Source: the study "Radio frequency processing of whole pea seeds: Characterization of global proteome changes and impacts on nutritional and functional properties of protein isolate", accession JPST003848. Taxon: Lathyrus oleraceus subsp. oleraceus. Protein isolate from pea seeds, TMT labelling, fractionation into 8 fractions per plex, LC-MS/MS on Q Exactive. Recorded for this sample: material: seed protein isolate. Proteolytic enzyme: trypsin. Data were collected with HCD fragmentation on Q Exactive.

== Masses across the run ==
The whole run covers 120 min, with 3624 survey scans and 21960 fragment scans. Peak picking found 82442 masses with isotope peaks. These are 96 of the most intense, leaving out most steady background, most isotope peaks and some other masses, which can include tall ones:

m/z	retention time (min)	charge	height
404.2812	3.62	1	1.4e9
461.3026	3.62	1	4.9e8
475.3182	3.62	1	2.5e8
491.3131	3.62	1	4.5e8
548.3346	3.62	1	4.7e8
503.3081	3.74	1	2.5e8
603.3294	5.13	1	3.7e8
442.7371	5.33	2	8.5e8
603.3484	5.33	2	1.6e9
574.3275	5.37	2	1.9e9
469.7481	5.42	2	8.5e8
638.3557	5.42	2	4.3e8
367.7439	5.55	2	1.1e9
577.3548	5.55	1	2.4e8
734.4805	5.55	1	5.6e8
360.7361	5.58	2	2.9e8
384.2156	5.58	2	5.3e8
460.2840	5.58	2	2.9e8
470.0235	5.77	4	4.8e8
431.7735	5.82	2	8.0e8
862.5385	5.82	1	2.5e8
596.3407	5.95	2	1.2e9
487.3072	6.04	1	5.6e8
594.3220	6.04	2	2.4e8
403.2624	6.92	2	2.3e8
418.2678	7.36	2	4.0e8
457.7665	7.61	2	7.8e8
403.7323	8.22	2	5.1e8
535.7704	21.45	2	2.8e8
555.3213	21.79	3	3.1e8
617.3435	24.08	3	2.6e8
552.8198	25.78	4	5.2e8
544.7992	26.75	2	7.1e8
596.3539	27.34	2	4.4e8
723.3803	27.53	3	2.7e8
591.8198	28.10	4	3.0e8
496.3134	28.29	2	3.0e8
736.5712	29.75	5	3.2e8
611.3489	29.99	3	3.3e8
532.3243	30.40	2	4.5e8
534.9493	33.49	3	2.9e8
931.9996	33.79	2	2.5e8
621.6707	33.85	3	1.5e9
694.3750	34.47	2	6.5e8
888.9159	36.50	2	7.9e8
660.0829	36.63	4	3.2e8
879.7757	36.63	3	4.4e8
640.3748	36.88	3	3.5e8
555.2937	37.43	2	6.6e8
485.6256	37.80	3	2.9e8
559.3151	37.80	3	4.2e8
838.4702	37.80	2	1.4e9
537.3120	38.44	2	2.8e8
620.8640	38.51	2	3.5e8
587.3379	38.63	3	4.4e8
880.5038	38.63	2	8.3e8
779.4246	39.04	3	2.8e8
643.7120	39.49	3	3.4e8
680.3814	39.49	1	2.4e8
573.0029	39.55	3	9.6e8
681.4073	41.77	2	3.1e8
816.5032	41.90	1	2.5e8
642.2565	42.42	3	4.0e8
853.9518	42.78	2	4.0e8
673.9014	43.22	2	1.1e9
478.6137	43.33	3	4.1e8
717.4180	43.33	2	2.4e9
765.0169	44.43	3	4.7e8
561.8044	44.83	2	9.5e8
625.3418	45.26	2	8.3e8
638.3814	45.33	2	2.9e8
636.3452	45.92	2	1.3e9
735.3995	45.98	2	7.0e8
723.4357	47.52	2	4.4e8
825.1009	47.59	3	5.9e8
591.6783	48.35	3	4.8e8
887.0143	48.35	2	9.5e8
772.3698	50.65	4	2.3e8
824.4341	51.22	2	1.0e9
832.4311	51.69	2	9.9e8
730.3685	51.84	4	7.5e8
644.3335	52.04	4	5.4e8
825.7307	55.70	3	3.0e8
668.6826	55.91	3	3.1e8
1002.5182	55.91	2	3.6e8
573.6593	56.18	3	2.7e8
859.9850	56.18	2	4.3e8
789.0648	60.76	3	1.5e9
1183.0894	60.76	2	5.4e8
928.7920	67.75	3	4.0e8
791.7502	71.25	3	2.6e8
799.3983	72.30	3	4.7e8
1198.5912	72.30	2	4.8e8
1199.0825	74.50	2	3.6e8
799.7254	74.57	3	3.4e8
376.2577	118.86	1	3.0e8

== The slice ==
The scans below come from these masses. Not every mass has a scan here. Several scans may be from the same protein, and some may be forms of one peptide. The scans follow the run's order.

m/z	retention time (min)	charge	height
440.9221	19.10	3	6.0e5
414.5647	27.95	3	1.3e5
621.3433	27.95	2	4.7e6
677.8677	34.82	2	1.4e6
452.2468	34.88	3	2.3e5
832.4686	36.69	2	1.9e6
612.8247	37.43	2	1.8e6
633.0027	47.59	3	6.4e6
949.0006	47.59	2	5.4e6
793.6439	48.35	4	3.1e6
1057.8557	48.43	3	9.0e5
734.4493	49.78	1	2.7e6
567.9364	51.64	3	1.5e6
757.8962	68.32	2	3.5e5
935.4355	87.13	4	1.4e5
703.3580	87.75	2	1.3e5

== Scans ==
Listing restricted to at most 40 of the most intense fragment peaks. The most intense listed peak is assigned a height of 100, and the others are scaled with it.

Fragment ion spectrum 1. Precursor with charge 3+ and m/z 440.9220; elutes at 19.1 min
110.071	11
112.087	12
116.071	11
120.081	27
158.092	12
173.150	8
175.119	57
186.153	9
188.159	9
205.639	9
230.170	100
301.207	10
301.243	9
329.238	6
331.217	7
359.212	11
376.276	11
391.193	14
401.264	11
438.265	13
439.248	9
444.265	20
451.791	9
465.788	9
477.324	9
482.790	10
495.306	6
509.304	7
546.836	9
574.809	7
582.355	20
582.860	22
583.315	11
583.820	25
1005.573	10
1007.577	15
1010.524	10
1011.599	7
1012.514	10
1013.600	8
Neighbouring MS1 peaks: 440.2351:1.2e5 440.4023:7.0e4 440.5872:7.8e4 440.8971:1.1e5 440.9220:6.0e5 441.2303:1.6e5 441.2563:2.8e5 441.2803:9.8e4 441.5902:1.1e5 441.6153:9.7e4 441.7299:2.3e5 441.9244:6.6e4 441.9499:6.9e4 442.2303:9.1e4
Candidates: {"[TMT6plex]-VDK[TMT6plex]ESER": "99%"}
From: Ras- protein RABC2a, variant 2 (KIW84_064690, A0A9D4WCY3)
Fragment matches: 175.119 (y_1) | 391.193 (y_3) | 439.248 (y_5²⁺) | 329.238 (b_1) | 444.265 (b_2) | 401.264 (b_3²⁺) | 465.788 (b_4²⁺) | 509.304 (b_5²⁺) | 158.092 (y_1-NH3) | 301.243 (a_1) | 112.087 (imm R-NH3) | 230.170 (cleaved tag)

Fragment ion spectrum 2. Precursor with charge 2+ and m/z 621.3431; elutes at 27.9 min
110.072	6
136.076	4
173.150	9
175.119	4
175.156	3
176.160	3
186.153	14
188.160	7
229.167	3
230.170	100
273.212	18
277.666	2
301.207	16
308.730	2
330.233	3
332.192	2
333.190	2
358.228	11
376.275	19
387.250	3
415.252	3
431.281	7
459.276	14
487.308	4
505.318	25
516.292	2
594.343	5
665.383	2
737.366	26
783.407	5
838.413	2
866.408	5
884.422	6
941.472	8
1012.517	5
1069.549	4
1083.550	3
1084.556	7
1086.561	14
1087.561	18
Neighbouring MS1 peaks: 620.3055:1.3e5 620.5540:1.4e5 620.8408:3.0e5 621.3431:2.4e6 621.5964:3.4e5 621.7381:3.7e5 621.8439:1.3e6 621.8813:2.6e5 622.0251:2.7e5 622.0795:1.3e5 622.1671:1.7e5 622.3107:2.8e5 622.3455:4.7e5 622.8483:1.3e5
Candidates: {"[TMT6plex]-AGTYDEK[TMT6plex]": "95%"}
From: Malate dehydrogenase (KIW84_044187, A0A9D5AQ33)
Fragment matches: 376.275 (y_1) | 505.318 (y_2) | 783.407 (y_4) | 941.472 (y_6) | 301.207 (b_1) | 358.228 (b_2) | 459.276 (b_3) | 737.366 (b_5) | 866.408 (b_6) | 487.308 (y_2-H2O) | 273.212 (a_1) | 330.233 (a_2) | 431.281 (a_3) | 838.413 (a_6) | 136.076 (imm Y) | 230.170 (cleaved tag)

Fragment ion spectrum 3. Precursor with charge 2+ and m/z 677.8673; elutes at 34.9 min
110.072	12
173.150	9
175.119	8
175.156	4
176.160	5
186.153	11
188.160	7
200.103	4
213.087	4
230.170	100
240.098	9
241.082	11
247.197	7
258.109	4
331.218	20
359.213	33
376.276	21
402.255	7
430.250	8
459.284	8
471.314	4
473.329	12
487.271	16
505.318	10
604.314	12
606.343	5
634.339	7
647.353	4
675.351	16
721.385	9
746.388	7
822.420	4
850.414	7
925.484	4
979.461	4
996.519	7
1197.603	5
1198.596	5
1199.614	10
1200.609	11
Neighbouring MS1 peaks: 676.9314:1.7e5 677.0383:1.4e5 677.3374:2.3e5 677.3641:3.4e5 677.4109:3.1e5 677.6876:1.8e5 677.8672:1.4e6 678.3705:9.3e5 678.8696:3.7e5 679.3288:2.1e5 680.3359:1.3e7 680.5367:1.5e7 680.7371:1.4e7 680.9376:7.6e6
Candidates: {"[TMT6plex]-EAGFSEEK[TMT6plex]": "99%"}
From: Ketol-acid reductoisomerase, chloroplastic (PGAAIR, O82043)
Fragment matches: 376.276 (y_1) | 505.318 (y_2) | 925.484 (y_6) | 996.519 (y_7) | 359.213 (b_1) | 430.250 (b_2) | 487.271 (b_3) | 634.339 (b_4) | 850.414 (b_6) | 979.461 (b_7) | 331.218 (a_1) | 402.255 (a_2) | 606.343 (a_4) | 822.420 (a_6) | 230.170 (cleaved tag)

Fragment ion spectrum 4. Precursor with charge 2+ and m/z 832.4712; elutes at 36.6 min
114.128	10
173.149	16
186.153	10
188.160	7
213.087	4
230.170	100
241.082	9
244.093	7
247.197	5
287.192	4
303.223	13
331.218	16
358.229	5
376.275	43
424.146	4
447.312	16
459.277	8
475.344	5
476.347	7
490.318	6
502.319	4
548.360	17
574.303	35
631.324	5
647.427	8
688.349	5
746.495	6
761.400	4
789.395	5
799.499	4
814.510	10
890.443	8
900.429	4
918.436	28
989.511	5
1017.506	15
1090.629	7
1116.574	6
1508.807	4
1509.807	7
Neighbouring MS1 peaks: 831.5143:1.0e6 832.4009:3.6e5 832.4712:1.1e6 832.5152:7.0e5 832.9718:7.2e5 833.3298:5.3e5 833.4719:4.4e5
Candidates: {"[TMT6plex]-TQDGGTEVVTAK[TMT6plex]": "99%"}
From: Malate dehydrogenase (KIW84_044187, A0A9D5AQ33)
Fragment matches: 376.275 (y_1) | 447.312 (y_2) | 548.360 (y_3) | 647.427 (y_4) | 746.495 (y_5) | 1090.629 (y_9) | 331.218 (b_1) | 459.277 (b_2) | 574.303 (b_3) | 631.324 (b_4) | 688.349 (b_5) | 789.395 (b_6) | 918.436 (b_7) | 1017.506 (b_8) | 1116.574 (b_9) | 900.429 (b_7-H2O) | 303.223 (a_1) | 761.400 (a_6) | 890.443 (a_7) | 989.511 (a_8) | 244.093 (internal-QD) | 230.170 (cleaved tag)

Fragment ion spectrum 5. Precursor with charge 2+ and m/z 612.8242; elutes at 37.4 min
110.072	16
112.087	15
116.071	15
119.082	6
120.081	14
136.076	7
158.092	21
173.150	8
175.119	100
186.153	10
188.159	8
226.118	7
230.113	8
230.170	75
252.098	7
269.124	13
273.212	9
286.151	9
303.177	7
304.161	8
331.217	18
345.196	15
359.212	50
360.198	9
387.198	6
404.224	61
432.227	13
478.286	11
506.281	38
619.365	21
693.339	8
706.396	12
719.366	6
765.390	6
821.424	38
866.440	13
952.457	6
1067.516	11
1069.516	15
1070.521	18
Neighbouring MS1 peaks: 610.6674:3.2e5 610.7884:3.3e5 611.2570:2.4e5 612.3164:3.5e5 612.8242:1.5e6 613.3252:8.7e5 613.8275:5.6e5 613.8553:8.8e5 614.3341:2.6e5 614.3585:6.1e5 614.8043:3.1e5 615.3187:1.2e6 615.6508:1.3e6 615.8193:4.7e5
Candidates: {"[TMT6plex]-EFLSDTQR": "99%"}
From: Gfo/Idh/MocA-like oxidoreductase N-terminal domain-containing protein (KIW84_012615, A0A9D5GWY1)
Fragment matches: 175.119 (y_1) | 303.177 (y_2) | 404.224 (y_3) | 719.366 (y_6) | 866.440 (y_7) | 359.212 (b_1) | 506.281 (b_2) | 619.365 (b_3) | 706.396 (b_4) | 821.424 (b_5) | 158.092 (y_1-NH3) | 286.151 (y_2-NH3) | 387.198 (y_3-NH3) | 331.217 (a_1) | 478.286 (a_2) | 230.113 (internal-TQ) | 112.087 (imm R-NH3) | 120.081 (imm F) | 230.170 (cleaved tag)

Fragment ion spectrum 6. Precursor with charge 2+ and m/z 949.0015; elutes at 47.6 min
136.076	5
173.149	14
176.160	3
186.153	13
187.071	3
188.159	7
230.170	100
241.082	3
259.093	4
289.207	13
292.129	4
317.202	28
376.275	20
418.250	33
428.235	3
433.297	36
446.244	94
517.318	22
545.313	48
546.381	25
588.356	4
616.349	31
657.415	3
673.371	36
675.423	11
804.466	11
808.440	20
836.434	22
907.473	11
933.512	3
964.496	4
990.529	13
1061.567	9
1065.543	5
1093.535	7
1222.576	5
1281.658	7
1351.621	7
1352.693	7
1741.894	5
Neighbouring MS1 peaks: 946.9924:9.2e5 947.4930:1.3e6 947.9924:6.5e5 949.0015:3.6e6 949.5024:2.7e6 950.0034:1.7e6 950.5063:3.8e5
Candidates: {"[TMT6plex]-SEVAGYAGEEELGK[TMT6plex]": "99%"}
From: Malate dehydrogenase (KIW84_044187, A0A9D5AQ33)
Fragment matches: 376.275 (y_1) | 433.297 (y_2) | 546.381 (y_3) | 675.423 (y_4) | 804.466 (y_5) | 933.512 (y_6) | 990.529 (y_7) | 1061.567 (y_8) | 1281.658 (y_10) | 1352.693 (y_11) | 317.202 (b_1) | 446.244 (b_2) | 545.313 (b_3) | 616.349 (b_4) | 673.371 (b_5) | 836.434 (b_6) | 907.473 (b_7) | 964.496 (b_8) | 1093.535 (b_9) | 1222.576 (b_10) | 1351.621 (b_11) | 657.415 (y_4-H2O) | 428.235 (b_2-H2O) | 289.207 (a_1) | 418.250 (a_2) | 517.318 (a_3) | 588.356 (a_4) | 808.440 (a_6) | 1065.543 (a_9) | 187.071 (internal-GE) | 241.082 (internal-EE-H2O) | 259.093 (internal-EE) | 292.129 (internal-AGY) | 136.076 (imm Y) | 230.170 (cleaved tag)

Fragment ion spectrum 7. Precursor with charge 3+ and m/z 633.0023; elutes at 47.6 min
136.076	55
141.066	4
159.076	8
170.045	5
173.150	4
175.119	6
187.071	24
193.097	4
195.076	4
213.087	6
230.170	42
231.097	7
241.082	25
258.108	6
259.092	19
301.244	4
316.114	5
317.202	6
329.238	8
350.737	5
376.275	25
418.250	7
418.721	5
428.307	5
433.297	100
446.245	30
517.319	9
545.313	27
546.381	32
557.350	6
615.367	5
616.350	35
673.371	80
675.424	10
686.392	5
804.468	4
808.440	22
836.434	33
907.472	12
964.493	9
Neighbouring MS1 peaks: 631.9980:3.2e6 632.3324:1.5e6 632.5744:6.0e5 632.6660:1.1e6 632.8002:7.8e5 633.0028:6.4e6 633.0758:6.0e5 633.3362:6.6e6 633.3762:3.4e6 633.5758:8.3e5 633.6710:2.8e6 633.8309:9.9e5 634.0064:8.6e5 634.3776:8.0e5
Same neutral mass as scan 6, in a different charge state and at about the same time. Shared peaks include scan 6's b_6, b_7, b_8, y_1, y_2, y_3, y_4 and y_5.
Candidates: {"[TMT6plex]-SEVAGYAGEEELGK[TMT6plex]": "99%"}
From: Malate dehydrogenase (KIW84_044187, A0A9D5AQ33)
Fragment matches: 376.275 (y_1) | 433.297 (y_2) | 546.381 (y_3) | 675.424 (y_4) | 804.468 (y_5) | 317.202 (b_1) | 446.245 (b_2) | 545.313 (b_3) | 616.350 (b_4) | 673.371 (b_5) | 836.434 (b_6) | 907.472 (b_7) | 964.493 (b_8) | 418.250 (a_2) | 517.319 (a_3) | 808.440 (a_6) | 159.076 (internal-GE-CO) | 187.071 (internal-GE) | 231.097 (internal-EE-CO) | 241.082 (internal-EE-H2O) | 258.108 (internal-AGE) | 259.092 (internal-EE) | 316.114 (internal-GEE) | 136.076 (imm Y) | 230.170 (cleaved tag)

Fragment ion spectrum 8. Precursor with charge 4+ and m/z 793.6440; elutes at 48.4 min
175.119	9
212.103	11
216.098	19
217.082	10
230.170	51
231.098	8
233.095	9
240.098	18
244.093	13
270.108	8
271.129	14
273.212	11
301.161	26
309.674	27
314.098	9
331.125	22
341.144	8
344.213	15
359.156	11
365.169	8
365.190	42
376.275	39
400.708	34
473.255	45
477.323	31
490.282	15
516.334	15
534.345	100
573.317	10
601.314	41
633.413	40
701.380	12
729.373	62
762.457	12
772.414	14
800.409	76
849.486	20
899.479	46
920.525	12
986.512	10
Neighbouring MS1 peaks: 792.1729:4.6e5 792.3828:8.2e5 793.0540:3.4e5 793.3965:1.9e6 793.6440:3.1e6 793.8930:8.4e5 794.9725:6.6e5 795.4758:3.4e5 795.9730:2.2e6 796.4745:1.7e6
Candidates: {"[TMT6plex]-GGEQQAVSQDATMTEQTSTAASEVGTK[TMT6plex] isolated at M+1": "95%"}
From: 26S proteasome non-ATPase regulatory subunit 4 homolog (KIW84_043059, A0A9D5AU64)
Fragment matches: 376.275 (y_1) | 477.323 (y_2) | 534.345 (y_3) | 633.413 (y_4) | 762.457 (y_5) | 849.486 (y_6) | 920.525 (y_7) | 344.213 (b_2) | 473.255 (b_3) | 601.314 (b_4) | 729.373 (b_5) | 800.409 (b_6) | 899.479 (b_7) | 986.512 (b_8) | 516.334 (y_3-H2O) | 573.317 (a_4) | 701.380 (a_5) | 772.414 (a_6) | 216.098 (internal-SQ) | 217.082 (internal-SE) | 231.098 (internal-TE) | 233.095 (internal-TM) | 244.093 (internal-QD) | 331.125 (internal-SQD) | 341.144 (internal-TEQ-H2O) | 359.156 (internal-TEQ) | 230.170 (cleaved tag)

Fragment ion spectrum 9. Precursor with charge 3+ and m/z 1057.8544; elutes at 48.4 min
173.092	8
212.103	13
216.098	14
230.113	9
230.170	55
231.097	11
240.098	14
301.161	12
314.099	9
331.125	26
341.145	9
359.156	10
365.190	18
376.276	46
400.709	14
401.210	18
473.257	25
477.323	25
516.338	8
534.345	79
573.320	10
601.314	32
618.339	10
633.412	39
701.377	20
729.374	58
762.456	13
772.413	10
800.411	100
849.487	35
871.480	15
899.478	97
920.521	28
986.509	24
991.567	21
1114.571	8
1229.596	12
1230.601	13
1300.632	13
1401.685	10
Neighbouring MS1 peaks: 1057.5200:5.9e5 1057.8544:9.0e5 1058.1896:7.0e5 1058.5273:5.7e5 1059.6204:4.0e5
Candidates: {"[TMT6plex]-GGEQQAVSQDATMTEQTSTAASEVGTK[TMT6plex] isolated at M+1": "85%", "[TMT6plex]-GGEQQAVSQDATMTEQ[Deamidated]TSTAASEVGTK[TMT6plex]": "10%"}
The extra dalton could be deamidation or an isotope peak.
From: 26S proteasome non-ATPase regulatory subunit 4 homolog (KIW84_043059, A0A9D5AU64)
Fragment matches for the first candidate: 376.276 (y_1) | 477.323 (y_2) | 534.345 (y_3) | 633.412 (y_4) | 762.456 (y_5) | 849.487 (y_6) | 920.521 (y_7) | 991.567 (y_8) | 473.257 (b_3) | 601.314 (b_4) | 729.374 (b_5) | 800.411 (b_6) | 899.478 (b_7) | 986.509 (b_8) | 1114.571 (b_9) | 1229.596 (b_10) | 1300.632 (b_11) | 1401.685 (b_12) | 516.338 (y_3-H2O) | 573.320 (a_4) | 701.377 (a_5) | 772.413 (a_6) | 871.480 (a_7) | 173.092 (internal-AT) | 212.103 (internal-QT-H2O) | 216.098 (internal-SQ) | 230.113 (internal-QT) | 231.097 (internal-TE) | 331.125 (internal-SQD) | 341.145 (internal-TEQ-H2O) | 359.156 (internal-TEQ) | 230.170 (cleaved tag) | 1230.601 (b_10+i)

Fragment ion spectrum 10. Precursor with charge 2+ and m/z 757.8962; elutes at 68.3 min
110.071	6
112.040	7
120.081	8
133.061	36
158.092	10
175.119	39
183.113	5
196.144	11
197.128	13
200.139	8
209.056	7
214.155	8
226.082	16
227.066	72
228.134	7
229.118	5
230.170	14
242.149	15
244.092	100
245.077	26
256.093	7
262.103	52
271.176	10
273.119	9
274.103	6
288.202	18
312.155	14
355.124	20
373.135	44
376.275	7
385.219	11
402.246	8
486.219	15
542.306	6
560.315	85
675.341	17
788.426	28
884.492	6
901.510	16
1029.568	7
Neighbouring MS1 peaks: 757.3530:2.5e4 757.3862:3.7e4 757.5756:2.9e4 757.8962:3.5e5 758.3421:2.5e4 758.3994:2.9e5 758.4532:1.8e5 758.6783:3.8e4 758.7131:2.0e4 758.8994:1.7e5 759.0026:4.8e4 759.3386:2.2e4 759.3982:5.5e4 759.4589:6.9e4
Candidates: {"[Acetyl]-SDQLQILDGTNLR": "99%"}
From: EF-hand domain-containing protein (KIW84_030333, A0A9D4XMS7)
Fragment matches: 175.119 (y_1) | 288.202 (y_2) | 402.246 (y_3) | 560.315 (y_5) | 675.341 (y_6) | 788.426 (y_7) | 901.510 (y_8) | 1029.568 (y_9) | 245.077 (b_2) | 373.135 (b_3) | 486.219 (b_4) | 158.092 (y_1-NH3) | 271.176 (y_2-NH3) | 385.219 (y_3-NH3) | 542.306 (y_5-H2O) | 227.066 (b_2-H2O) | 355.124 (b_3-H2O) | 200.139 (internal-NL-CO) | 214.155 (internal-QL-CO) | 228.134 (internal-NL) | 229.118 (internal-LD) | 242.149 (internal-QL) | 244.092 (internal-DQ) | 256.093 (internal-DGT-H2O) | 273.119 (internal-GTN) | 274.103 (internal-DGT)

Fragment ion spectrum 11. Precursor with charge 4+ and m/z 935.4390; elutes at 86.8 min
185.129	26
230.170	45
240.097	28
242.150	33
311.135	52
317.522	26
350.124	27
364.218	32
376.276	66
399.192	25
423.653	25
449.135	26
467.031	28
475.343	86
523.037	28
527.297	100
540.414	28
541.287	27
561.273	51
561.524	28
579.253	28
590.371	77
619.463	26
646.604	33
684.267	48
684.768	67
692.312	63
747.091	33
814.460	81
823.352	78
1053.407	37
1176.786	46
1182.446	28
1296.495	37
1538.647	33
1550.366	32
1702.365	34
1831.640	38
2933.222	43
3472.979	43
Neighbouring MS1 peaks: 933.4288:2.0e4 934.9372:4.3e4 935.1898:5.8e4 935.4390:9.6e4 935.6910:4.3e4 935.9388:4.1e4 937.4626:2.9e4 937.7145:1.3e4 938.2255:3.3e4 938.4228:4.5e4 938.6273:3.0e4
Candidates: {"[TMT6plex]-TDDMMDDENALLQQALAMSMDDPAASHDVK[TMT6plex] isolated at M+2": "90%"}
From: 26S proteasome non-ATPase regulatory subunit 4 homolog (KIW84_043059, A0A9D5AU64)
Fragment matches: 376.276 (y_1) | 475.343 (y_2) | 590.371 (y_3) | 364.218 (y_4²⁺) | 814.460 (y_5) | 527.297 (y_8²⁺) | 561.273 (b_3) | 692.312 (b_4) | 823.352 (b_5) | 1053.407 (b_7) | 1182.446 (b_8) | 1296.495 (b_9) | 185.129 (internal-AL) | 242.150 (internal-LQ) | 449.135 (internal-SMDD) | 579.253 (internal-PAASHD) | 230.170 (cleaved tag)

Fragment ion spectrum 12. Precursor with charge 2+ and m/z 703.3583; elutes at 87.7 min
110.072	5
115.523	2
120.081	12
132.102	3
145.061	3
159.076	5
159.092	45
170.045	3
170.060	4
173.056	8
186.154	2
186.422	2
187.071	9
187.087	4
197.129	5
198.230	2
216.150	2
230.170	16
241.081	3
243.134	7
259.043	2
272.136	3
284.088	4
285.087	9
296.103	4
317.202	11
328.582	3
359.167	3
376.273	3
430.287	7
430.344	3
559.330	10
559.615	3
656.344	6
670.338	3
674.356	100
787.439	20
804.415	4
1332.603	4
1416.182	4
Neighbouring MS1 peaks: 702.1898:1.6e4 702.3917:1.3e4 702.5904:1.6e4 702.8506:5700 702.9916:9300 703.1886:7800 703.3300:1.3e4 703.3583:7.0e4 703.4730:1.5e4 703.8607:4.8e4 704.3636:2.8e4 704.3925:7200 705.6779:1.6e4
Candidates: {"[TMT6plex]-SLEDLWDGEI": "85%"}
From: a variant or close relative of NADPH-dependent aldo-keto reductase (KIW84_043343, A0A9D4XF56)
Fragment matches: 132.102 (y_1) | 317.202 (b_1) | 430.287 (b_2) | 559.330 (b_3) | 674.356 (b_4) | 787.439 (b_5) | 243.134 (y_2-H2O) | 656.344 (b_4-H2O) | 145.061 (internal-DG-CO) | 159.076 (internal-GE-CO) | 173.056 (internal-DG) | 187.071 (internal-GE) | 159.092 (imm W) | 230.170 (cleaved tag)

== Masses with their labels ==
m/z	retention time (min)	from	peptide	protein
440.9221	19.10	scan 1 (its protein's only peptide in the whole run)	[TMT6plex]-VDK[TMT6plex]ESER	Ras- protein RABC2a, variant 2 (A0A9D4WCY3) (rests on one peptide)
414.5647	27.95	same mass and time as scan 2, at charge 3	[TMT6plex]-AGTYDEK[TMT6plex]	Malate dehydrogenase (A0A9D5AQ33)
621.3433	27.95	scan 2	[TMT6plex]-AGTYDEK[TMT6plex]	Malate dehydrogenase (A0A9D5AQ33)
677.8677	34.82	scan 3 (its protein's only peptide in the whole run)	[TMT6plex]-EAGFSEEK[TMT6plex]	PGAAIR (rests on one peptide)
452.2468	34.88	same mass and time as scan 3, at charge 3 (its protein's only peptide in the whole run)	[TMT6plex]-EAGFSEEK[TMT6plex]	PGAAIR (rests on one peptide)
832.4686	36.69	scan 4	[TMT6plex]-TQDGGTEVVTAK[TMT6plex]	Malate dehydrogenase (A0A9D5AQ33)
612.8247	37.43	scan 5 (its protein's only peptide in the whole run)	[TMT6plex]-EFLSDTQR	Gfo/Idh/MocA-like oxidoreductase N-terminal domain-containing protein (A0A9D5GWY1) (rests on one peptide)
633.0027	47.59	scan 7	[TMT6plex]-SEVAGYAGEEELGK[TMT6plex]	Malate dehydrogenase (A0A9D5AQ33)
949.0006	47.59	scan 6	[TMT6plex]-SEVAGYAGEEELGK[TMT6plex]	Malate dehydrogenase (A0A9D5AQ33)
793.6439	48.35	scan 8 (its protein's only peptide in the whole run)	[TMT6plex]-GGEQQAVSQDATMTEQTSTAASEVGTK[TMT6plex] isolated at M+1	26S proteasome non-ATPase regulatory subunit 4 homolog (A0A9D5AU64) (rests on one peptide)
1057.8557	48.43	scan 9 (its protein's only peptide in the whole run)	[TMT6plex]-GGEQQAVSQDATMTEQTSTAASEVGTK[TMT6plex] isolated at M+1	26S proteasome non-ATPase regulatory subunit 4 homolog (A0A9D5AU64) (rests on one peptide)
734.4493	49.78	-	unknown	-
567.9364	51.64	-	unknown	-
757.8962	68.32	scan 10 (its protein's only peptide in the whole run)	[Acetyl]-SDQLQILDGTNLR	EF-hand domain-containing protein (A0A9D4XMS7) (rests on one peptide)
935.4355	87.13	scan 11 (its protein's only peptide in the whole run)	[TMT6plex]-TDDMMDDENALLQQALAMSMDDPAASHDVK[TMT6plex] isolated at M+2	26S proteasome non-ATPase regulatory subunit 4 homolog (A0A9D5AU64) (rests on one peptide)
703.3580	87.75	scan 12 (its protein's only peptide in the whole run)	[TMT6plex]-SLEDLWDGEI	a variant or close relative of NADPH-dependent aldo-keto reductase (A0A9D4XF56) (rests on one peptide)

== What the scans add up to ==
- Scans 2, 4, 6 and 7: 3 peptides of Malate dehydrogenase (KIW84_044187, A0A9D5AQ33). These scans cover residues 117-130, 200-206 and 272-283 of its 379 residues.
- Scans 8, 9 and 11: 2 peptides of 26S proteasome non-ATPase regulatory subunit 4 homolog (KIW84_043059, A0A9D5AU64). These scans cover residues 259-315 of its 400 residues.